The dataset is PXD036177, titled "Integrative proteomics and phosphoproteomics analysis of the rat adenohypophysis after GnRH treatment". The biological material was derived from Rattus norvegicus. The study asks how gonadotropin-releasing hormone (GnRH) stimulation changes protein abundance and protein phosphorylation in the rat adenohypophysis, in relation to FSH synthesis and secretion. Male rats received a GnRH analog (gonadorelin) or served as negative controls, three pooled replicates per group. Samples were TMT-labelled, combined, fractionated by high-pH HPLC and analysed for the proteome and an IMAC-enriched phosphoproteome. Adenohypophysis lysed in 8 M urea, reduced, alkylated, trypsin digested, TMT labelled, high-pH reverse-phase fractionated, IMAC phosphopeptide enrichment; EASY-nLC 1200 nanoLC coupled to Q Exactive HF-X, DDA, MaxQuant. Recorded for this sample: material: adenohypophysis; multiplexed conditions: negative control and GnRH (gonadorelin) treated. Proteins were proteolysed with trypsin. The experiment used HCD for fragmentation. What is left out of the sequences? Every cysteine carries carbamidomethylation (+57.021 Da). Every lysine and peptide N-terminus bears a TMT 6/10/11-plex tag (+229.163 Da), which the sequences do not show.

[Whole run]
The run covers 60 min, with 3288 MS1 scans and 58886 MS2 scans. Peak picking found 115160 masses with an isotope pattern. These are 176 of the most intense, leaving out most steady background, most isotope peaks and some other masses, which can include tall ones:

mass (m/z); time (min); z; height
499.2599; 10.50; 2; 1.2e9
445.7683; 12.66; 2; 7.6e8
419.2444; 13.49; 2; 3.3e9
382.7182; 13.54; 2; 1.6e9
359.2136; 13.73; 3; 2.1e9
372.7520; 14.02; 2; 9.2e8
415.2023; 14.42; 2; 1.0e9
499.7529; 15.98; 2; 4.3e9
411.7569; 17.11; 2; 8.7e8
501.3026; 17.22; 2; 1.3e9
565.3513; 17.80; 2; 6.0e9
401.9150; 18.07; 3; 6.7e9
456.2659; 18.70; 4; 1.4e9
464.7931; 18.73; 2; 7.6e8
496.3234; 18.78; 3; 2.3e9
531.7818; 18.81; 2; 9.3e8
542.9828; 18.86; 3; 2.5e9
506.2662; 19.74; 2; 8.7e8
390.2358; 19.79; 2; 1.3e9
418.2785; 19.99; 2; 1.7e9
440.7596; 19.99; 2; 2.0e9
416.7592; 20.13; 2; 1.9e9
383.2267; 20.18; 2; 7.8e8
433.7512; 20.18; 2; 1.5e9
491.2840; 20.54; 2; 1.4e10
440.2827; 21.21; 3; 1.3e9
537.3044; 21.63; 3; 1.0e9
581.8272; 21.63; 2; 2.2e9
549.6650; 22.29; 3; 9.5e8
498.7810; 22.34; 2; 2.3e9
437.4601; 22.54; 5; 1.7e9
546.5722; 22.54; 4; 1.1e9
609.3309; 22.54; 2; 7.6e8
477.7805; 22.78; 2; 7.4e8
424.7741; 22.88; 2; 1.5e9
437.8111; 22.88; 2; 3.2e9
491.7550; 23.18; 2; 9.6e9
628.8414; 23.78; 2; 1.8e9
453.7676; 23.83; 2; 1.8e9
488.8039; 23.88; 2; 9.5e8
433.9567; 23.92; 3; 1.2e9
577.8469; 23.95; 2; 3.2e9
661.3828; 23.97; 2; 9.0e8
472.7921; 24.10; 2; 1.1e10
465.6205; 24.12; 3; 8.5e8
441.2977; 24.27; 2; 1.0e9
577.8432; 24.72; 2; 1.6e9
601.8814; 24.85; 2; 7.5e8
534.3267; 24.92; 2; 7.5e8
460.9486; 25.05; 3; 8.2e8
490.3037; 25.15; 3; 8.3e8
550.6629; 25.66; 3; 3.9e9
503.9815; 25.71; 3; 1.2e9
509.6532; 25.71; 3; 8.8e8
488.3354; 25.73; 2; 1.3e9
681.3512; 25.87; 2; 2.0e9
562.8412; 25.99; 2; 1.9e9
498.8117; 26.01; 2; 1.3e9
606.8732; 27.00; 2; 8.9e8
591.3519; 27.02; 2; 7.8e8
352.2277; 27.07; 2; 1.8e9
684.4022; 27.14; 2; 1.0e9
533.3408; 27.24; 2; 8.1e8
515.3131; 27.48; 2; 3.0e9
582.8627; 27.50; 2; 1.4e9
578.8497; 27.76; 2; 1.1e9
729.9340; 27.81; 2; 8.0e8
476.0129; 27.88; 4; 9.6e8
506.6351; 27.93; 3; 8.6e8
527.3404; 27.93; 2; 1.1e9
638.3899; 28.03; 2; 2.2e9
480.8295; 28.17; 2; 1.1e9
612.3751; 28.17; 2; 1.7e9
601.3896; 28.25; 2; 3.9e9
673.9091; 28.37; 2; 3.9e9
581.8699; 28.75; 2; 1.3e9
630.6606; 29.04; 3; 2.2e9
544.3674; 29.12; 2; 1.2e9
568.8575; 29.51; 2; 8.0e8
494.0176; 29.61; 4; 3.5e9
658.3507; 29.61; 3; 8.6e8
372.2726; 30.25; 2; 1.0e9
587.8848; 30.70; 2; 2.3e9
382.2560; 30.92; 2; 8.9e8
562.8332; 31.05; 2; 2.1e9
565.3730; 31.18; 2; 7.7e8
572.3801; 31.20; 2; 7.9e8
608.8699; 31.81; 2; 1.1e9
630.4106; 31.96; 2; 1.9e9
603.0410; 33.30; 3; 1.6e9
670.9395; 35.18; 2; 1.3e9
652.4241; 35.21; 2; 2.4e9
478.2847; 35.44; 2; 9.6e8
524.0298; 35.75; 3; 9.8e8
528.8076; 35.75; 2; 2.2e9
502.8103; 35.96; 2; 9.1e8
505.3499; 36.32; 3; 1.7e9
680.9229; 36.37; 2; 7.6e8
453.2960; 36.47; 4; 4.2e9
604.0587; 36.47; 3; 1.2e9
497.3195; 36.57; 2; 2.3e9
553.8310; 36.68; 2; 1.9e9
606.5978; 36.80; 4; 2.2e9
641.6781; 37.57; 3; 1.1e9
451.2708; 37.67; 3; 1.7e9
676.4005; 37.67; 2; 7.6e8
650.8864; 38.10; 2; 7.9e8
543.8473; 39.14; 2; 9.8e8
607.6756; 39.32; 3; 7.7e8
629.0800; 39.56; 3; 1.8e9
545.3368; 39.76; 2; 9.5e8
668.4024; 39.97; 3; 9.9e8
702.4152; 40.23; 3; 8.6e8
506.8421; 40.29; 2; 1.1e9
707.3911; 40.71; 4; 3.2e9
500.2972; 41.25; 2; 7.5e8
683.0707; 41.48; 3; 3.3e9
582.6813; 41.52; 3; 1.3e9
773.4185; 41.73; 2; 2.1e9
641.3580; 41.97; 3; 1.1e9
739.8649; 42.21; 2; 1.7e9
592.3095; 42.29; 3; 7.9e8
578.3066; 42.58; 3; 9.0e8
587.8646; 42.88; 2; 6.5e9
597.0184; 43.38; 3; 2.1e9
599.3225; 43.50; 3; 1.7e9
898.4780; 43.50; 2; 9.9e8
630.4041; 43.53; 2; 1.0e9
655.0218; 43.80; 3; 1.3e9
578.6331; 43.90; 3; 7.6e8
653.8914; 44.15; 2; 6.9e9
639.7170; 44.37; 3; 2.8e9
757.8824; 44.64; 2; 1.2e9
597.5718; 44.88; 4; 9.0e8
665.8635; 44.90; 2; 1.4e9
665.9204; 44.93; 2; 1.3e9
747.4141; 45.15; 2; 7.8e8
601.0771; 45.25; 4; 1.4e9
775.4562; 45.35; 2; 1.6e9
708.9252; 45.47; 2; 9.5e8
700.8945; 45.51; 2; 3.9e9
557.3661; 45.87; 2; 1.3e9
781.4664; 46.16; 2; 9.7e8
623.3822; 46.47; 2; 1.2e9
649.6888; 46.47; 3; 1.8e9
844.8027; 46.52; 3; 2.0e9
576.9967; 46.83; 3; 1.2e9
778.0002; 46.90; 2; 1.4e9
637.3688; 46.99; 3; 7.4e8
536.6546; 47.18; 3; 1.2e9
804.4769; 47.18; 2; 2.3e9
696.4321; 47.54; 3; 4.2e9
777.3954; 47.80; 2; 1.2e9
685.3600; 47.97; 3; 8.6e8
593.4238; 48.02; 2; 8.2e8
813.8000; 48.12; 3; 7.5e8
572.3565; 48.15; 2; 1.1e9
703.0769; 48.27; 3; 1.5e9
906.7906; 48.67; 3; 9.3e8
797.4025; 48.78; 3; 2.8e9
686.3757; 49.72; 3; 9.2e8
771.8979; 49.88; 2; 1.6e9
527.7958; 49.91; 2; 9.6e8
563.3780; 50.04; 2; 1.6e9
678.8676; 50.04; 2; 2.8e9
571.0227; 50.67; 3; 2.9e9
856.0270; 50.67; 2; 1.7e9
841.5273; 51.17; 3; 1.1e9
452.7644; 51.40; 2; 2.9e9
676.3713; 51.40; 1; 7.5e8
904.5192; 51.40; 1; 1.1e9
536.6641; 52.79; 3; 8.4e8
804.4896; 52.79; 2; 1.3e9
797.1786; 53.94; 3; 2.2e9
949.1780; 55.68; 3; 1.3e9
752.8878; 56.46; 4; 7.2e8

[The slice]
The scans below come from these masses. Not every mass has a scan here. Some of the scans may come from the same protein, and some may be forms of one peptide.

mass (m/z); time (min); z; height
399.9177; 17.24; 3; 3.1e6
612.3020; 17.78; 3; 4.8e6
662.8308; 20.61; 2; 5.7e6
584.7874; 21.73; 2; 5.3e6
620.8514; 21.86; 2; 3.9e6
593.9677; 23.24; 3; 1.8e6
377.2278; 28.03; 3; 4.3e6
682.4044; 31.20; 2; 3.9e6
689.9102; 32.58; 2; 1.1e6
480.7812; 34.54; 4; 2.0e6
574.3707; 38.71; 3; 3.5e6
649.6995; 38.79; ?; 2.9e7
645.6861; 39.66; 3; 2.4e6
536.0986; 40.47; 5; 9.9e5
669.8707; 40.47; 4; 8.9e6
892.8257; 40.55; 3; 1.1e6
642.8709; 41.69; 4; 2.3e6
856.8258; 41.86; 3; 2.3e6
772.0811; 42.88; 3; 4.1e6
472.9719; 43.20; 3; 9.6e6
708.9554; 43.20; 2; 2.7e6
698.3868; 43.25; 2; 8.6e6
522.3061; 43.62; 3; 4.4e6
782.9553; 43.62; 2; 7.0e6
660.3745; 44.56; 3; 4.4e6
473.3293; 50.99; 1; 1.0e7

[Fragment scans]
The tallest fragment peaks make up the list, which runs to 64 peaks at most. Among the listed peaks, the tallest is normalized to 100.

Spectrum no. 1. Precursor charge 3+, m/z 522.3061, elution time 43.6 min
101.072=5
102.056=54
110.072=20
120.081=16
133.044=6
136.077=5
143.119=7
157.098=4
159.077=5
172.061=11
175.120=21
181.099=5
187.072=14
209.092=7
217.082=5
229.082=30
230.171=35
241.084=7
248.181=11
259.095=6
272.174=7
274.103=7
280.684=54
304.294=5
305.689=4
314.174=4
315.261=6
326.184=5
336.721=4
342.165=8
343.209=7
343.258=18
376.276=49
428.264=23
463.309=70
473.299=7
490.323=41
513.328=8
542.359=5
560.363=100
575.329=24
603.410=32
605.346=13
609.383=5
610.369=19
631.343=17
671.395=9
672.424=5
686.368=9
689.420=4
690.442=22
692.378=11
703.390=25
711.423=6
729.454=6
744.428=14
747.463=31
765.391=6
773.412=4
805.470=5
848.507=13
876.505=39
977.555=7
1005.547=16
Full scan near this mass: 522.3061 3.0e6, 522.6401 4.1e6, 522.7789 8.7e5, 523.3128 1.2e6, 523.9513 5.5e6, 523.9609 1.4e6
Peaks accounted for: 376.276 = y1 | 463.309 = y2 | 560.363 = y3 | 280.684 = y3^2 | 343.258 = b1 | 490.323 = b2 | 603.410 = b3 | 690.442 = b4 | 747.463 = b5 | 876.505 = b6 | 1005.547 = b7 | 272.174 = y3-NH3^2 | 671.395 = y4-H2O | 672.424 = b4-H2O | 729.454 = b5-H2O | 315.261 = a1 | 848.507 = a6 | 977.555 = a7 | 159.077 = internal GE-CO | 187.072 = internal GE | 241.084 = internal EE-H2O | 259.095 = internal EE | 274.103 = internal SGE | 102.056 = imm(E) | 120.081 = imm(F) | 230.171 = intact tag
First choice: LFLSGEEPSK
Chance of being right: 99%
Also possible: none found
From: Ankyrin repeat and LEM domain-containing protein 2 (Ankle2, Q7TP65)

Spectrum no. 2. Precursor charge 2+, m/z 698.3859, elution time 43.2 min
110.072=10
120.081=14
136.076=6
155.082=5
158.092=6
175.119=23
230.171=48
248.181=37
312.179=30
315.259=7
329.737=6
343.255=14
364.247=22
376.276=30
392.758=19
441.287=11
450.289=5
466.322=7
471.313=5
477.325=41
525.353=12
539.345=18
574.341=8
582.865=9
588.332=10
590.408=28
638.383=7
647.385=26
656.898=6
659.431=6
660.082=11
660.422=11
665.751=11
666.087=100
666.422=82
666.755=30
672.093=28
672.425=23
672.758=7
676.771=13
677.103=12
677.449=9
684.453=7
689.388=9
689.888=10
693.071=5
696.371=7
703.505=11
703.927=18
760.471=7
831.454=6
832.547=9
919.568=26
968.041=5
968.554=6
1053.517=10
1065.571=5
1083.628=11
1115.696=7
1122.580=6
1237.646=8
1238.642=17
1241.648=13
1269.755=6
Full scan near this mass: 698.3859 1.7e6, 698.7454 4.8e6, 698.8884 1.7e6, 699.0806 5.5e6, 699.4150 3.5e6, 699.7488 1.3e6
Peaks accounted for: 175.119 = y1 | 1053.517 = y9 | 343.255 = b1 | 471.313 = b2 | 831.454 = b5 | 1065.571 = b7 | 1122.580 = b8 | 158.092 = y1-NH3 | 315.259 = a1 | 120.081 = imm(F) | 230.171 = intact tag
First choice: LQCLSFSGVR
Chance of being right: 90%
Also possible: none found
From: Intraflagellar transport protein 122 homolog (Ift122, A0ABK0LHF1)

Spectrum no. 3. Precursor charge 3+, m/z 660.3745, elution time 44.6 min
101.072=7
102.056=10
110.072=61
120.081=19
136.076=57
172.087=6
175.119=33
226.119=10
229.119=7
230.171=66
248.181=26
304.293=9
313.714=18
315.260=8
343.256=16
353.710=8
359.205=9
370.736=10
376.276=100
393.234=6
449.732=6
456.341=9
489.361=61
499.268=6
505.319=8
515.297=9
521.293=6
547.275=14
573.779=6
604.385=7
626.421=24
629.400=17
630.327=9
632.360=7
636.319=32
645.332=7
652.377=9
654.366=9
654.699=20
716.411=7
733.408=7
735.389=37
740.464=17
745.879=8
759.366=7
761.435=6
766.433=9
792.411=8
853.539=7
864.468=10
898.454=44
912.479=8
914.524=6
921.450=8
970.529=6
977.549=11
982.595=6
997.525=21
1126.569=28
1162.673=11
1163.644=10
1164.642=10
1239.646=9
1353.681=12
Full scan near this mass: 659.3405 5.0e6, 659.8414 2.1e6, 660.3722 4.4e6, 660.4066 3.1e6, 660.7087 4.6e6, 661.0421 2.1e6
Peaks accounted for: 376.276 = y1 | 489.361 = y2 | 626.421 = y3 | 313.714 = y3^2 | 740.464 = y4 | 370.736 = y4^2 | 982.595 = y6 | 393.234 = b1 | 521.293 = b2 | 636.319 = b3 | 735.389 = b4 | 898.454 = b5 | 997.525 = b6 | 1126.569 = b7 | 1239.646 = b8 | 1353.681 = b9 | 745.879 = b10^2 | 654.366 = p-H2O^3 | 654.699 = p-NH3^3 | 229.119 = internal VE | 101.072 = imm(Q) | 102.056 = imm(E) | 110.072 = imm(H) | 136.076 = imm(Y) | 230.171 = intact tag
First choice: YQDVYVELNHIK
Chance of being right: 99%
Also possible: none found
From: TRIO and F-actin binding protein (Triobp, A0ABK0LC42)

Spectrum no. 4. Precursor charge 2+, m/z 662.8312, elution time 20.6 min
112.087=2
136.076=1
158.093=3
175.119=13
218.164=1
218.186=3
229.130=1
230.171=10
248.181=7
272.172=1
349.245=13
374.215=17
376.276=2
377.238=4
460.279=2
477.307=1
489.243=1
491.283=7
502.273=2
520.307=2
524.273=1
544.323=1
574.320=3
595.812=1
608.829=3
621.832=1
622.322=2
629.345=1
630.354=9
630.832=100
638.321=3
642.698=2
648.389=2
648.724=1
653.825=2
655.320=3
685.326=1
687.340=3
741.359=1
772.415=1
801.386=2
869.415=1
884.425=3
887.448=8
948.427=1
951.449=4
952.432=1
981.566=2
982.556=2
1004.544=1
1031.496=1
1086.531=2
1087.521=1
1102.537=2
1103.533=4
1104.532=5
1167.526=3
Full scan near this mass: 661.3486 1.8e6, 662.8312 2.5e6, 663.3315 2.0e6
Peaks accounted for: 175.119 = y1 | 374.215 = y3 | 489.243 = y4 | 687.340 = y6 | 801.386 = y7 | 948.427 = y8 | 377.238 = b1 | 524.273 = b2 | 638.321 = b3 | 951.449 = b6 | 158.093 = y1-NH3 | 229.130 = y2-NH3 | 884.425 = y8-CH4SO | 460.279 = b2-CH4SO | 574.320 = b3-CH4SO | 772.415 = b5-CH4SO | 887.448 = b6-CH4SO | 349.245 = a1 | 630.832 = p-CH4SO^2 | 653.825 = p-H2O^2 | 112.087 = imm(R-NH3) | 230.171 = intact tag
First choice: FM[+15.9949]NPTDQAR
Chance of being right: 99%
Also possible: none found
From: WW domain-binding protein 11 (Wbp11, Q5PQQ2)

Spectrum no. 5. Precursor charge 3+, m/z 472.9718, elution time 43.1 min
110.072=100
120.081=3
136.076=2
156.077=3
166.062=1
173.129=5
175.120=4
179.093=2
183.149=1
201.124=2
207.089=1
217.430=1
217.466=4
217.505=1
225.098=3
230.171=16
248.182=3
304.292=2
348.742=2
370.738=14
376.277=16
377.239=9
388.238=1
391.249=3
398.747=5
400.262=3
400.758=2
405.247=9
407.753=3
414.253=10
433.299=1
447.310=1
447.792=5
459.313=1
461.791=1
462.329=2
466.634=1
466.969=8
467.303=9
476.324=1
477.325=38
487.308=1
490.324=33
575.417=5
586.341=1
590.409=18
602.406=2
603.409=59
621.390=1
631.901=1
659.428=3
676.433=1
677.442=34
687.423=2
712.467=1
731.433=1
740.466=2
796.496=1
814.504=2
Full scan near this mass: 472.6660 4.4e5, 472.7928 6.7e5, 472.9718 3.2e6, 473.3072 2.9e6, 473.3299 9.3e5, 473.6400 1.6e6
Peaks accounted for: 376.277 = y1 | 477.325 = y2 | 590.409 = y3 | 677.442 = y4 | 814.504 = y5 | 407.753 = y5^2 | 377.239 = b1 | 490.324 = b2 | 603.409 = b3 | 740.466 = b4 | 370.738 = b4^2 | 414.253 = b5^2 | 459.313 = y2-H2O | 659.428 = y4-H2O | 796.496 = y5-H2O | 398.747 = y5-H2O^2 | 405.247 = b5-H2O^2 | 461.791 = b6-H2O^2 | 462.329 = a2 | 575.417 = a3 | 466.969 = p-H2O^3 | 173.129 = internal SL-CO | 201.124 = internal SL | 207.089 = internal HS-H2O | 225.098 = internal HS | 110.072 = imm(H) | 120.081 = imm(F) | 230.171 = intact tag | 467.303 = p-H2O^3 iso1
First choice: FLLHSLTK
Chance of being right: 99%
Also possible: none found
From: Intraflagellar transport protein 122 homolog (Ift122, A0ABK0LHF1)

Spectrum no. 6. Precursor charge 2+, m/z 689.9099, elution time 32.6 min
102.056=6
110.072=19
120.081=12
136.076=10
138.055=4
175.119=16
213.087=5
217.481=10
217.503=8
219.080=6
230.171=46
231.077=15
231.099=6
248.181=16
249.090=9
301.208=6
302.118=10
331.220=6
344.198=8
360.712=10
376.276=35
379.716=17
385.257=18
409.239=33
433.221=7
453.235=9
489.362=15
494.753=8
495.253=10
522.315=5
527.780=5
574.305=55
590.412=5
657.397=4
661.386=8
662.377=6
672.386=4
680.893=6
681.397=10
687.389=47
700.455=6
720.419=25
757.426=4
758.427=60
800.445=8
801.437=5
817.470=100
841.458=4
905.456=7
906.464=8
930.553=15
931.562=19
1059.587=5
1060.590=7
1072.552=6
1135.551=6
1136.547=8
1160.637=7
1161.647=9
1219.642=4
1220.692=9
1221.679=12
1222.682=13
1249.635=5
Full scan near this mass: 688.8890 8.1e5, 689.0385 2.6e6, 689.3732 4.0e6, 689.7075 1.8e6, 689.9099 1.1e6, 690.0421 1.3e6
Peaks accounted for: 376.276 = y1 | 489.362 = y2 | 700.455 = y4 | 331.220 = b1 | 680.893 = p-H2O^2 | 681.397 = p-NH3^2 | 120.081 = imm(F) | 230.171 = intact tag
First choice: TFNSPNLK
Chance of being right: 90%
Also possible: none found
From: Roundabout homolog 1 (Robo1, O55005)
Probable second peptide in the scan: AASDIAM[+15.9949]TELPPTHPIR/3 at m/z 689.04, with 175.119 = y1 | 385.257 = y3 | 522.315 = y4 | 574.305 = b4 | 687.389 = b5 | 720.419 = y6 | 758.427 = b6 | 817.470 = y7 | 905.456 = b7 | 930.553 = y8 | 1059.587 = y9 | 1135.551 = b9 | 1160.637 = y10

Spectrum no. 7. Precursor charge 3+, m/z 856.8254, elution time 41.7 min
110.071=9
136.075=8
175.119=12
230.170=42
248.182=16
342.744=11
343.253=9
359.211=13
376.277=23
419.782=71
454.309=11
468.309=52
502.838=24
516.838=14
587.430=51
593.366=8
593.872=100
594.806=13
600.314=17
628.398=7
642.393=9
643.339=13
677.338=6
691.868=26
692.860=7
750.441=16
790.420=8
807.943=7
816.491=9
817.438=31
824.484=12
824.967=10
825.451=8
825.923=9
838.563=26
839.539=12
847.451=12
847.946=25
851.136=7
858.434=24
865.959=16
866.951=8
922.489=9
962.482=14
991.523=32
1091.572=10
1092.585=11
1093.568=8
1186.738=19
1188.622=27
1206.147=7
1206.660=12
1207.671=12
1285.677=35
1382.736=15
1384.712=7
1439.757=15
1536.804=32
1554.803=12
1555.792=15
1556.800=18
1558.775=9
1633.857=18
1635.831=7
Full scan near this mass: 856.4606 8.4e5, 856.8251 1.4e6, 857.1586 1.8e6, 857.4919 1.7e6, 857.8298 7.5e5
Peaks accounted for: 175.119 = y1 | 1091.572 = y9 | 1188.622 = y10 | 1285.677 = y11 | 643.339 = y11^2 | 1382.736 = y12 | 691.868 = y12^2 | 1439.757 = y13 | 1536.804 = y14 | 1633.857 = y15 | 817.438 = y15^2 | 865.959 = y16^2 | 991.523 = y19^2 | 587.430 = b1 | 342.744 = b2^2 | 838.563 = b4 | 419.782 = b4^2 | 468.309 = b5^2 | 516.838 = b6^2 | 1186.738 = b8 | 593.872 = b8^2 | 642.393 = b9^2 | 136.075 = imm(Y) | 230.170 = intact tag
First choice: KPPGPPPGPPPPQVLQMYGR
Chance of being right: 99%
Also possible: none found
From: WW domain-binding protein 11 (Wbp11, Q5PQQ2)

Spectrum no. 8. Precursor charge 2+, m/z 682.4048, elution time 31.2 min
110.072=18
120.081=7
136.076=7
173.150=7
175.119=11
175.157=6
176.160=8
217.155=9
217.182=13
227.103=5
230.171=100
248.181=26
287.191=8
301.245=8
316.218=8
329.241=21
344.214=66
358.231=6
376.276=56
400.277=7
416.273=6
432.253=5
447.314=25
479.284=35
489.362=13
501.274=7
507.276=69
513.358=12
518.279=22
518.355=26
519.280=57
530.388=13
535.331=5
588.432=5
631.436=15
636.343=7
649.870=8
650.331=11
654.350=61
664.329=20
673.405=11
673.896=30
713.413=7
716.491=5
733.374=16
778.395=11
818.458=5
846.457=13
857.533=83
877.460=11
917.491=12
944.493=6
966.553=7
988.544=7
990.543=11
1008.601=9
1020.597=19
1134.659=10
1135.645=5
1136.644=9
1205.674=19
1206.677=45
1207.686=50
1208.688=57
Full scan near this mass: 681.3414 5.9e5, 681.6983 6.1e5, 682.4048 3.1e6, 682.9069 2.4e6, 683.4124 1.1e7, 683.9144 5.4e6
Peaks accounted for: 376.276 = y1 | 447.314 = y2 | 518.355 = y3 | 631.436 = y4 | 316.218 = y4^2 | 857.533 = y6 | 1020.597 = y7 | 344.214 = b1 | 507.276 = b2 | 733.374 = b4 | 846.457 = b5 | 917.491 = b6 | 479.284 = a2 | 818.458 = a5 | 673.405 = p-H2O^2 | 673.896 = p-NH3^2 | 136.076 = imm(Y) | 230.171 = intact tag
First choice: NYPEIAAK
Chance of being right: 99%
Also possible: none found
From: Tmed4 protein (Tmed4, B5DEM3)

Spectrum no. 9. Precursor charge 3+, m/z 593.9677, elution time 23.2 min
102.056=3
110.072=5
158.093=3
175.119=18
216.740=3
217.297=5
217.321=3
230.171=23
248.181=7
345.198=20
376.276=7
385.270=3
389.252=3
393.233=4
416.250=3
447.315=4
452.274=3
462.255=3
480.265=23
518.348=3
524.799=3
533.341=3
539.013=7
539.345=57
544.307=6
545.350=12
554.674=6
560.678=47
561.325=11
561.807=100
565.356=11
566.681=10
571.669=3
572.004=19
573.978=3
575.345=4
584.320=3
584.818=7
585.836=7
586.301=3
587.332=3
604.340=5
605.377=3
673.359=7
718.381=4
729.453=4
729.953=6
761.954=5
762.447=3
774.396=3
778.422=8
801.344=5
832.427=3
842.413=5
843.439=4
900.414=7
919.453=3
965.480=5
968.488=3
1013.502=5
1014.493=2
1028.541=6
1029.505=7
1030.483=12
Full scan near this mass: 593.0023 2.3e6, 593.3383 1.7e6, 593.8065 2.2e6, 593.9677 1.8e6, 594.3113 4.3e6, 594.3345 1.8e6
Peaks accounted for: 175.119 = y1 | 389.252 = y3 | 604.340 = y5 | 718.381 = y6 | 832.427 = y7 | 919.453 = y8 | 416.250 = b1 | 544.307 = b2 | 673.359 = b3 | 774.396 = b4 | 158.093 = y1-NH3 | 102.056 = imm(E) | 230.171 = intact tag
First choice: WQETSSNNSQTLR
Chance of being right: 90%
Also possible: none found
From: Intraflagellar transport protein 122 homolog (Ift122, A0ABK0LHF1)

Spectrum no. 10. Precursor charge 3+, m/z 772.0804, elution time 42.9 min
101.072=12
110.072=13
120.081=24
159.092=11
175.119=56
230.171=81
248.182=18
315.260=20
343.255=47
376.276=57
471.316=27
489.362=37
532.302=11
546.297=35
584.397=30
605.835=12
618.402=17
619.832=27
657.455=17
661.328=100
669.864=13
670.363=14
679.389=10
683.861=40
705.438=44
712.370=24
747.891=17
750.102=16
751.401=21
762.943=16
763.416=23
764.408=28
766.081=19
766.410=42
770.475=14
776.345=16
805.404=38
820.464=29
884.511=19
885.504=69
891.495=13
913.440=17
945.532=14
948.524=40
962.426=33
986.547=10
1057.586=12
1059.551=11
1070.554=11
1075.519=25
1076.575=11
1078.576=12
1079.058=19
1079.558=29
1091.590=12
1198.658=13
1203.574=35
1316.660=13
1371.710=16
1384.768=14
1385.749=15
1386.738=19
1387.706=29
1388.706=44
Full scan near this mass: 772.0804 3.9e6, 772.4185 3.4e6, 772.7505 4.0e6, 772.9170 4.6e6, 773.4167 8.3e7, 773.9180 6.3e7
Peaks accounted for: 376.276 = y1 | 489.362 = y2 | 618.402 = y3 | 705.438 = y4 | 820.464 = y5 | 891.495 = y6 | 948.524 = y7 | 1076.575 = y8 | 1091.590 = b7 | 546.297 = b7^2 | 619.832 = b8^2 | 683.861 = b9^2 | 712.370 = b10^2 | 747.891 = b11^2 | 805.404 = b12^2 | 913.440 = b14^2 | 1059.551 = y8-NH3 | 766.081 = p-H2O^3 | 766.410 = p-NH3^3 | 101.072 = imm(Q) | 120.081 = imm(F) | 230.171 = intact tag
First choice: ARPFFNEFQGADSEIK
Chance of being right: 99%
Also possible: none found
From: Roundabout homolog 1 (Robo1, O55005)

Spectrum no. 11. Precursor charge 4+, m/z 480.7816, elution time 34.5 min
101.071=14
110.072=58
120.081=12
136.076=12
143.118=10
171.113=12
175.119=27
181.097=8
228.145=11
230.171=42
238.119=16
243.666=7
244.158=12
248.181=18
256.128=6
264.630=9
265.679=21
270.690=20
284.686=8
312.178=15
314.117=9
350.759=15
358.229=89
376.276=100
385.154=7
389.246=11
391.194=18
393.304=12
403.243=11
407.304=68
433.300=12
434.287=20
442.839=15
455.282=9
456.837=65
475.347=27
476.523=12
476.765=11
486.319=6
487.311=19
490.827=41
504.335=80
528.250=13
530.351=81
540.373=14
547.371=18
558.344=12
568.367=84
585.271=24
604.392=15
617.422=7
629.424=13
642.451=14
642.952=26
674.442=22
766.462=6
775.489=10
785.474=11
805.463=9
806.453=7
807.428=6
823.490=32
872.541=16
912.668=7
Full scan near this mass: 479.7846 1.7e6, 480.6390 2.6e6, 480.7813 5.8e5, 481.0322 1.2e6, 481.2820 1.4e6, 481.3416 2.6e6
Peaks accounted for: 175.119 = y1 | 391.194 = y3 | 528.250 = y4 | 264.630 = y4^2 | 585.271 = y5 | 434.287 = b6^2 | 490.827 = b7^2 | 547.371 = b8^2 | 604.392 = b9^2 | 476.523 = p-NH3^4 | 101.071 = imm(Q) | 110.072 = imm(H) | 230.171 = intact tag
First choice: RVPLTALLNQGHSER
Chance of being right: 99%
Also possible: none found
From: TRIO and F-actin binding protein (Triobp, A0ABK0LC42)
Probable second peptide in the scan: QPLPTGLQK/3 at m/z 480.64, with 376.276 = y1 | 455.282 = b2 | 504.335 = y2 | 568.367 = b3 | 617.422 = y3 | 674.442 = y4 | 775.489 = y5 | 823.490 = b6 | 872.541 = y6

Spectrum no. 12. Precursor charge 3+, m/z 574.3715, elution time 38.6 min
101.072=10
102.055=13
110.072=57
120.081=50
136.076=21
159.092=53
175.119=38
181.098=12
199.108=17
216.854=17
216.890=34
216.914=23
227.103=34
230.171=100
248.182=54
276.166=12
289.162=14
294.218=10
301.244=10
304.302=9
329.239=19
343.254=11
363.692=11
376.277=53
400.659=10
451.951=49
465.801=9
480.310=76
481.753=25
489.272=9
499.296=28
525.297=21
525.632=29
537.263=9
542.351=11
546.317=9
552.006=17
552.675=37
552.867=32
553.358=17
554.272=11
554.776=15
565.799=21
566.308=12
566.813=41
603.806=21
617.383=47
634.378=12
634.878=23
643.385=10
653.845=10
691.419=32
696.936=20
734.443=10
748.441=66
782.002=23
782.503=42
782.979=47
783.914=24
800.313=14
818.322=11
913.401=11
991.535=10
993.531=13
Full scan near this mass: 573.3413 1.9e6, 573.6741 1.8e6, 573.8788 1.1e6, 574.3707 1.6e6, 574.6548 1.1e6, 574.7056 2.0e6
Peaks accounted for: 376.277 = y1 | 617.383 = y4 | 696.936 = y9^2 | 329.239 = b1 | 634.378 = b4 | 552.867 = b6^2 | 301.244 = a1 | 120.081 = imm(F) | 230.171 = intact tag
First choice: VFASLKPGSK
Chance of being right: 90%
Also possible: none found
From: KICSTOR subunit 2 (Kics2, A0ABK0LKT6)

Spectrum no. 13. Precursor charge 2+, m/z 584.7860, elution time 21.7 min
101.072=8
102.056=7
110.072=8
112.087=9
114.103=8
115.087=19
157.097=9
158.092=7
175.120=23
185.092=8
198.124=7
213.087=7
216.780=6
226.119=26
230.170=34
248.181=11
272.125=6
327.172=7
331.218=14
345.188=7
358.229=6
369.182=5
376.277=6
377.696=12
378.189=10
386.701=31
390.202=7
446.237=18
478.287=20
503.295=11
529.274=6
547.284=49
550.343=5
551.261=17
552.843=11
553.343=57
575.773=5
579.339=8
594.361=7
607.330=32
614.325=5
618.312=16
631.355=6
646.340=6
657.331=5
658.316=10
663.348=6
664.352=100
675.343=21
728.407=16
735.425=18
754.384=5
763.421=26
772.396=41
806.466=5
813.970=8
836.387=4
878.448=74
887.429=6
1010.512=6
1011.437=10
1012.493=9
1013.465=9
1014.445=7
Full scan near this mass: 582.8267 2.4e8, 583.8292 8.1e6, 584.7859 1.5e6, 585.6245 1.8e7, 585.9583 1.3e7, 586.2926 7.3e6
Peaks accounted for: 175.120 = y1 | 551.261 = y5 | 390.202 = b1 | 618.312 = b3 | 836.387 = b5 | 158.092 = y1-NH3 | 112.087 = imm(R-NH3) | 230.170 = intact tag
First choice: CLDMSASR
Chance of being right: 90%
Also possible: none found
From: Intraflagellar transport protein 122 homolog (Ift122, A0ABK0LHF1)

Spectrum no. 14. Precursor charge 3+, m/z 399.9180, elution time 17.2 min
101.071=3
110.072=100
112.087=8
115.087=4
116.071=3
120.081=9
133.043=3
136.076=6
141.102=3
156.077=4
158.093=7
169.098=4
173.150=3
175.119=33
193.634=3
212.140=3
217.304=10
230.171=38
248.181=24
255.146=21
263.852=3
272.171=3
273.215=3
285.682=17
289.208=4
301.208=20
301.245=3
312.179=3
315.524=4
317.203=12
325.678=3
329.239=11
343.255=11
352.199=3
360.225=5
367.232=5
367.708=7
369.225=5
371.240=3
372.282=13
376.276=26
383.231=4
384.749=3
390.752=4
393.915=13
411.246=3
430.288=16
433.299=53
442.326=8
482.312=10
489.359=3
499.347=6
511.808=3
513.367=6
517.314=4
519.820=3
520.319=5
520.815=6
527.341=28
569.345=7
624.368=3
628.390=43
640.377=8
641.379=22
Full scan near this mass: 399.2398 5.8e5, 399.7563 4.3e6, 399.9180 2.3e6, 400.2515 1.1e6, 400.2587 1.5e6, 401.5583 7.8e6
Peaks accounted for: 376.276 = y1 | 433.299 = y2 | 285.682 = y3^2 | 329.239 = b1 | 442.326 = b2 | 513.367 = b3 | 628.390 = b4 | 383.231 = b5^2 | 301.245 = a1 | 393.915 = p-H2O^3 | 110.072 = imm(H) | 230.171 = intact tag
First choice: VIADHGK
Chance of being right: 99%
Also possible: none found
From: Asparagine synthetase domain-containing protein 1 (Asnsd1, A6INT9)

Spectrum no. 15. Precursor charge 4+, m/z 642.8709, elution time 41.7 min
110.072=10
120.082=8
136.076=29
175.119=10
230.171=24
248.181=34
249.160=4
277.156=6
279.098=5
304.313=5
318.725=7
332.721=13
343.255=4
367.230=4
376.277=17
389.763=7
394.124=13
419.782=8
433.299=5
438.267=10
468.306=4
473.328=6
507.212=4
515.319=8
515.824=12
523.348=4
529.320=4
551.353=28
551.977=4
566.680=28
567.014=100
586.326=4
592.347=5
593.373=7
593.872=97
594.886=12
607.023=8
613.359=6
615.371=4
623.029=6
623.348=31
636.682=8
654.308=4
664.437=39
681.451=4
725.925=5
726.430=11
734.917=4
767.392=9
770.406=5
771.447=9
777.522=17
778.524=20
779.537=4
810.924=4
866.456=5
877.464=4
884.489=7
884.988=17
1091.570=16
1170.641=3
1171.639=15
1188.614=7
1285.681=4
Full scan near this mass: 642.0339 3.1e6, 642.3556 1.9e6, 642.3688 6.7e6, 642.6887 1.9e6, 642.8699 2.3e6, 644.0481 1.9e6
Same neutral mass as scan 7, in a different charge state and at about the same time. Shared peaks include that scan's b4^2, b5^2, b8^2, y1, y9, y10 and y11.
Peaks accounted for: 175.119 = y1 | 654.308 = y5 | 767.392 = y6 | 866.456 = y7 | 1091.570 = y9 | 1188.614 = y10 | 1285.681 = y11 | 419.782 = b4^2 | 468.306 = b5^2 | 593.872 = b8^2 | 136.076 = imm(Y) | 230.171 = intact tag
First choice: KPPGPPPGPPPPQVLQMYGR
Chance of being right: 99%
Also possible: none found
From: WW domain-binding protein 11 (Wbp11, Q5PQQ2)

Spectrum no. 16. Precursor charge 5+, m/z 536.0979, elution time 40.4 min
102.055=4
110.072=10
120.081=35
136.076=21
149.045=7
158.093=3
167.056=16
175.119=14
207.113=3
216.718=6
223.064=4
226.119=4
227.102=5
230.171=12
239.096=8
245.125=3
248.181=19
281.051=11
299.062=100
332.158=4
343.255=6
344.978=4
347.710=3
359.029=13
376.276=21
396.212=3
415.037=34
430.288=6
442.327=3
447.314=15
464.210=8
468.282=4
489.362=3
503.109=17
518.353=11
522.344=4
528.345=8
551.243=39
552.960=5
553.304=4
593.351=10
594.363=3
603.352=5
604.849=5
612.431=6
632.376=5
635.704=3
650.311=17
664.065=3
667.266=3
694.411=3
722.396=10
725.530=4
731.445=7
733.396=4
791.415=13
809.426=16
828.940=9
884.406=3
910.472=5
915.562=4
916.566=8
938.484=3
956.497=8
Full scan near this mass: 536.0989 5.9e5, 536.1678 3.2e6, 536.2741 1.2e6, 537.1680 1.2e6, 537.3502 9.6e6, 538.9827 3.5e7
Compared with scan 8, the neutral mass is about 1312.66 Da heavier. Shared peaks include that scan's y1, y2 and y3.
Peaks accounted for: 376.276 = y1 | 447.314 = y2 | 518.353 = y3 | 694.411 = b4 | 347.710 = b4^2 | 468.282 = b6^2 | 828.940 = b13^2 | 552.960 = b13^3 | 910.472 = b14^2 | 430.288 = y2-NH3 | 102.055 = imm(E) | 110.072 = imm(H) | 136.076 = imm(Y) | 230.171 = intact tag
First choice: VHLDIQVGEHANNYPEIAAK
Chance of being right: 90%
Also possible: none found
From: Tmed4 protein (Tmed4, B5DEM3)

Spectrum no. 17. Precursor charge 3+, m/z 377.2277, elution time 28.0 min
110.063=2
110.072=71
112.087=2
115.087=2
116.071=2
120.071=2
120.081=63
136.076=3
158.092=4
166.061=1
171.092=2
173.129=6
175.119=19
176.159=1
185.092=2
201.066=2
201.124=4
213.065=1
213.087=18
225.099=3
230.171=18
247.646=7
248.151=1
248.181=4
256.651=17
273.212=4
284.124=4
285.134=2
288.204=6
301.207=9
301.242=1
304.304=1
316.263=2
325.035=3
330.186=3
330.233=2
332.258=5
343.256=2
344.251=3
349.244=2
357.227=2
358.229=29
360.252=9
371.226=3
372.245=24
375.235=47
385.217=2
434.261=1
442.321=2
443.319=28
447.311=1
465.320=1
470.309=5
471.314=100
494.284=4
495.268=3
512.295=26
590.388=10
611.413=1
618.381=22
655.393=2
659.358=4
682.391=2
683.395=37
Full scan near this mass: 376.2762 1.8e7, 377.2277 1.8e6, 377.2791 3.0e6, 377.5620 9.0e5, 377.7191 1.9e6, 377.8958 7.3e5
Peaks accounted for: 175.119 = y1 | 288.204 = y2 | 375.235 = y3 | 512.295 = y4 | 256.651 = y4^2 | 659.358 = y5 | 330.186 = y5^2 | 301.207 = b1 | 358.229 = b2 | 471.314 = b3 | 618.381 = b4 | 158.092 = y1-NH3 | 357.227 = y3-H2O | 494.284 = y4-H2O | 495.268 = y4-NH3 | 247.646 = y4-H2O^2 | 273.212 = a1 | 330.233 = a2 | 443.319 = a3 | 590.388 = a4 | 371.226 = p-H2O^3 | 173.129 = internal SI-CO | 201.124 = internal SI | 225.099 = internal HS | 285.134 = internal FH | 110.072 = imm(H) | 112.087 = imm(R-NH3) | 120.081 = imm(F) | 230.171 = intact tag
First choice: AGLFHSIR
Chance of being right: 99%
Also possible: none found
From: Ankyrin repeat and LEM domain-containing protein 2 (Ankle2, Q7TP65)

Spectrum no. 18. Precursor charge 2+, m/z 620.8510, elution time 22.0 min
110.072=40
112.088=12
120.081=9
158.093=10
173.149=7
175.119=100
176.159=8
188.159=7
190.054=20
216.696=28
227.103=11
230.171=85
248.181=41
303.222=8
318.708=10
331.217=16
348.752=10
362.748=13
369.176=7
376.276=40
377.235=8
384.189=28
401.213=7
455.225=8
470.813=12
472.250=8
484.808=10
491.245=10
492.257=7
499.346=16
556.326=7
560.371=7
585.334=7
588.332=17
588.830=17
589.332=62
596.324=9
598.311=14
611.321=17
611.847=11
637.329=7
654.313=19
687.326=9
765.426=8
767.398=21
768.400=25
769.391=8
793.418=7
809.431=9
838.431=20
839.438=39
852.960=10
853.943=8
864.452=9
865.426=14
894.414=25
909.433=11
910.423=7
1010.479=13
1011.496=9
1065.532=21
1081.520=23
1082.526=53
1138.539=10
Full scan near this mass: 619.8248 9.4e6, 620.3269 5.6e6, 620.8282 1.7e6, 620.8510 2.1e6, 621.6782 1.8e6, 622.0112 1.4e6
Peaks accounted for: 376.276 = y1 | 793.418 = y6 | 864.452 = y7 | 377.235 = b1 | 865.426 = b7 | 611.847 = p-H2O^2 | 120.081 = imm(F)
First choice: FASGSADK
Chance of being right: 90%
Also possible: none found
From: Intraflagellar transport protein 122 homolog (Ift122, A0ABK0LHF1)
Probable second peptide in the scan: TCYIAPER/2 at m/z 619.82, with 175.119 = y1 | 401.213 = y3 | 472.250 = y4 | 491.245 = b2 | 585.334 = y5 | 838.431 = b5

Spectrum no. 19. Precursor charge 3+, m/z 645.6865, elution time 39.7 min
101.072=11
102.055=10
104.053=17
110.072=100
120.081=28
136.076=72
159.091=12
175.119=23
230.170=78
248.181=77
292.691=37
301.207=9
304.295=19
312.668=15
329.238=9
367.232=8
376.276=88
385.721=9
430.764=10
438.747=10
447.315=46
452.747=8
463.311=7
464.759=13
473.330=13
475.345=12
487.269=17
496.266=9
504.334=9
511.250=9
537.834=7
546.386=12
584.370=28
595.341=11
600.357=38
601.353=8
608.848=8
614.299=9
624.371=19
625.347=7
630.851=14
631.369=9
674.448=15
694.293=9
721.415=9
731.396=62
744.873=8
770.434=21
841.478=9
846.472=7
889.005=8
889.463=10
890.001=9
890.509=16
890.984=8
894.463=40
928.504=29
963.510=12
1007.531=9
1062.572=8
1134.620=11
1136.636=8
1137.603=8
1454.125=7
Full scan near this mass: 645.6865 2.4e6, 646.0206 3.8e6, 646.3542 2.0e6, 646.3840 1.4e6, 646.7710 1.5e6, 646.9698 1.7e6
Peaks accounted for: 376.276 = y1 | 447.315 = y2 | 584.370 = y3 | 292.691 = y3^2 | 770.434 = y5 | 385.721 = y5^2 | 841.478 = y6 | 928.504 = y7 | 464.759 = y7^2 | 301.207 = b1 | 600.357 = b4 | 731.396 = b5 | 894.463 = b6 | 1007.531 = b7 | 744.873 = b12^2 | 102.055 = imm(E) | 104.053 = imm(M) | 110.072 = imm(H) | 136.076 = imm(Y) | 230.170 = intact tag
First choice: AAVEMYISAGEHAK
Chance of being right: 99%
Also possible: none found
From: Intraflagellar transport protein 122 homolog (Ift122, A0ABK0LHF1)

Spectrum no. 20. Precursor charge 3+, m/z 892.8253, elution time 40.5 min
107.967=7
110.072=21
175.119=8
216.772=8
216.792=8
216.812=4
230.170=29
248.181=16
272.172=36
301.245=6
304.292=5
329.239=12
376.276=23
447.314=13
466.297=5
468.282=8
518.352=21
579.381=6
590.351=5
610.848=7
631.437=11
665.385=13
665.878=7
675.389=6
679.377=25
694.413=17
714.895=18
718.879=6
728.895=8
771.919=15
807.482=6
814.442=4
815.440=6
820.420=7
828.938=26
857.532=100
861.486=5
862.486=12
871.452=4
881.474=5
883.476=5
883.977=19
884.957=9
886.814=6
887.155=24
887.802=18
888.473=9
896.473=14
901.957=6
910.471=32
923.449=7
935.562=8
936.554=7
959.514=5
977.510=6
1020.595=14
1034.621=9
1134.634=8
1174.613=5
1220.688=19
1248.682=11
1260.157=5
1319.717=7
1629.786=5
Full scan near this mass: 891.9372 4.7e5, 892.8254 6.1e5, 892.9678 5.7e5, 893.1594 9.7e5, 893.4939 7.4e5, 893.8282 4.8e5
The same neutral mass as scan 16, at another charge and at about the same time. The peaks in common include that scan's b4, b6^2, b13^2, b14^2, y1, y2 and y3.
Peaks accounted for: 376.276 = y1 | 447.314 = y2 | 518.352 = y3 | 631.437 = y4 | 857.532 = y6 | 1020.595 = y7 | 1134.634 = y8 | 1248.682 = y9 | 1319.717 = y10 | 728.895 = y11^2 | 871.452 = y14^2 | 1174.613 = y19^2 | 329.239 = b1 | 466.297 = b2 | 579.381 = b3 | 694.413 = b4 | 935.562 = b6 | 468.282 = b6^2 | 1034.621 = b7 | 1220.688 = b9 | 610.848 = b9^2 | 679.377 = b10^2 | 714.895 = b11^2 | 771.919 = b12^2 | 828.938 = b13^2 | 910.471 = b14^2 | 820.420 = b13-NH3^2 | 901.957 = b14-NH3^2 | 301.245 = a1 | 886.814 = p-H2O^3 | 887.155 = p-NH3^3 | 110.072 = imm(H) | 230.170 = intact tag
First choice: VHLDIQVGEHANNYPEIAAK
Chance of being right: 99%
Also possible: none found
From: Tmed4 protein (Tmed4, B5DEM3)

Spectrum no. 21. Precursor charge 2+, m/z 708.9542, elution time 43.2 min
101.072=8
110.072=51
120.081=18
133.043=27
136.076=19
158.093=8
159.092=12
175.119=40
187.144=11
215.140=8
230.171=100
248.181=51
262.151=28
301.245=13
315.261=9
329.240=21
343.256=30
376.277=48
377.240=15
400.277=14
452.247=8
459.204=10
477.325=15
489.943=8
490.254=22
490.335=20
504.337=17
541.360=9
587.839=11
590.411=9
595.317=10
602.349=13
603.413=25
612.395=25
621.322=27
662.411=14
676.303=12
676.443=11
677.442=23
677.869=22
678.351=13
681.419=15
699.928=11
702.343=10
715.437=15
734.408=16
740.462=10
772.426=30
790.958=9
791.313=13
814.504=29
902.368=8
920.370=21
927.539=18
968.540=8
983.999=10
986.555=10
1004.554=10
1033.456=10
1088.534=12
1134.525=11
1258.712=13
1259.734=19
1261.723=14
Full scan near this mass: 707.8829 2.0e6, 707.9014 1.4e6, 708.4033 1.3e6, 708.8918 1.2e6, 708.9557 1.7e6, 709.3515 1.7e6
The same neutral mass as scan 5, at another charge and at about the same time. Recurring here: scan 5's b1, b3, b4, y1, y2, y3, y4 and y5.
Peaks accounted for: 376.277 = y1 | 477.325 = y2 | 590.411 = y3 | 677.442 = y4 | 814.504 = y5 | 377.240 = b1 | 603.413 = b3 | 740.462 = b4 | 110.072 = imm(H) | 120.081 = imm(F) | 230.171 = intact tag
First choice: FLLHSLTK
Chance of being right: 99%
Also possible: none found
From: Intraflagellar transport protein 122 homolog (Ift122, A0ABK0LHF1)

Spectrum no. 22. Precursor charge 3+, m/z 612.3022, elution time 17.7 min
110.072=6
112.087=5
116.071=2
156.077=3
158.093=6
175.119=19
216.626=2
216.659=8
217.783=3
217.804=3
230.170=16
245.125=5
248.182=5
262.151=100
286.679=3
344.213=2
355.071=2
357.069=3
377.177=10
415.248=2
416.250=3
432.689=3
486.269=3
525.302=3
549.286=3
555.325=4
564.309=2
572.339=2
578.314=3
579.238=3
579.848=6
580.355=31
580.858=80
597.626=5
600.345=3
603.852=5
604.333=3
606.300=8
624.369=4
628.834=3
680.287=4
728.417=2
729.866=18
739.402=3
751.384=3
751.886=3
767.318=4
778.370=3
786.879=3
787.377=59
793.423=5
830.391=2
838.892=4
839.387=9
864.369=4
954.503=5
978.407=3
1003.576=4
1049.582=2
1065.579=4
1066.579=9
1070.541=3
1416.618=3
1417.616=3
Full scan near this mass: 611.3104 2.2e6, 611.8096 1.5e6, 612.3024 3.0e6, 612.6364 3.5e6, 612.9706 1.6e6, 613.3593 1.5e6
Peaks accounted for: 175.119 = y1 | 262.151 = y2 | 377.177 = y3 | 579.238 = y5 | 680.287 = y6 | 767.318 = y7 | 864.369 = y8 | 432.689 = y8^2 | 978.407 = y10 | 416.250 = b1 | 286.679 = b2^2 | 486.269 = b7^2 | 578.314 = b9^2 | 628.834 = b10^2 | 729.866 = b12^2 | 787.377 = b13^2 | 158.093 = y1-NH3 | 245.125 = y2-NH3 | 555.325 = b2-NH3 | 954.503 = b7-NH3 | 778.370 = b13-H2O^2 | 606.300 = p-H2O^3 | 112.087 = imm(R-NH3) | 230.170 = intact tag
First choice: WRPSTGGPSTSDDSR
Chance of being right: 99%
Also possible: none found
From: Zinc finger CCHC-type and RNA-binding motif-containing protein 1 (Zcrb1, Q499V6)

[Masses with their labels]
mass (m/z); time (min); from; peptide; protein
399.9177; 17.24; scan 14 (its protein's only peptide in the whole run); VIADHGK; Asnsd1 (rests on one peptide)
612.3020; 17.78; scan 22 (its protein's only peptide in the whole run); WRPSTGGPSTSDDSR; Zcrb1 (rests on one peptide)
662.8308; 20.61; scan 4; FM[+15.9949]NPTDQAR; Wbp11
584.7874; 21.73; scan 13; CLDMSASR; Ift122
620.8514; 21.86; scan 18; FASGSADK; Ift122
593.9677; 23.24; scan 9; WQETSSNNSQTLR; Ift122
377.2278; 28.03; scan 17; AGLFHSIR; Ankle2
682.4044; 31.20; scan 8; NYPEIAAK; Tmed4
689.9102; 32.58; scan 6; TFNSPNLK; Robo1
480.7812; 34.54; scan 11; RVPLTALLNQGHSER; Triobp
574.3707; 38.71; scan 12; VFASLKPGSK; Kics2
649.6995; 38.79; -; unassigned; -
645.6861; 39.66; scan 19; AAVEMYISAGEHAK; Ift122
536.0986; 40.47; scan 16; VHLDIQVGEHANNYPEIAAK; Tmed4
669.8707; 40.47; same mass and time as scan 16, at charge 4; VHLDIQVGEHANNYPEIAAK; Tmed4
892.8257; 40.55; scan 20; VHLDIQVGEHANNYPEIAAK; Tmed4
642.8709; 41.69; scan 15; KPPGPPPGPPPPQVLQMYGR; Wbp11
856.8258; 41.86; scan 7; KPPGPPPGPPPPQVLQMYGR; Wbp11
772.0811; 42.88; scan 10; ARPFFNEFQGADSEIK; Robo1
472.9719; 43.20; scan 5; FLLHSLTK; Ift122
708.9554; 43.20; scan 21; FLLHSLTK; Ift122
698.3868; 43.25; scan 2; LQCLSFSGVR; Ift122
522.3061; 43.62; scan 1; LFLSGEEPSK; Ankle2
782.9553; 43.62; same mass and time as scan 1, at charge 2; LFLSGEEPSK; Ankle2
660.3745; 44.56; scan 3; YQDVYVELNHIK; Triobp
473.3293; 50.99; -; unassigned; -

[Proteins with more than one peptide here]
- Scans 1 and 17: 2 peptides of Ankyrin repeat and LEM domain-containing protein 2 (Ankle2, Q7TP65). These scans cover residues 555-562 and 844-853 of its 964 residues.
- Scans 2, 5, 9, 13, 18, 19 and 21: 6 peptides of Intraflagellar transport protein 122 homolog (Ift122, A0ABK0LHF1). These scans cover residues 138-145, 465-474, 530-537, 777-790, 991-998 and 1135-1147 of its 1252 residues.
- Scans 3 and 11: 2 peptides of TRIO and F-actin binding protein (Triobp, A0ABK0LC42). These scans cover residues 1694-1708 and 1971-1982 of its 2015 residues.
- Scans 4, 7 and 15: 2 peptides of WW domain-binding protein 11 (Wbp11, Q5PQQ2). These scans cover residues 14-22 and 198-217 of its 641 residues.
- Scans 6 and 10: 2 peptides of Roundabout homolog 1 (Robo1, O55005). These scans cover residues 751-766 and 1052-1059 of its 1651 residues.
- Scans 8, 16 and 20: 2 peptides of Tmed4 protein (Tmed4, B5DEM3). These scans cover residues 131-150 of its 227 residues.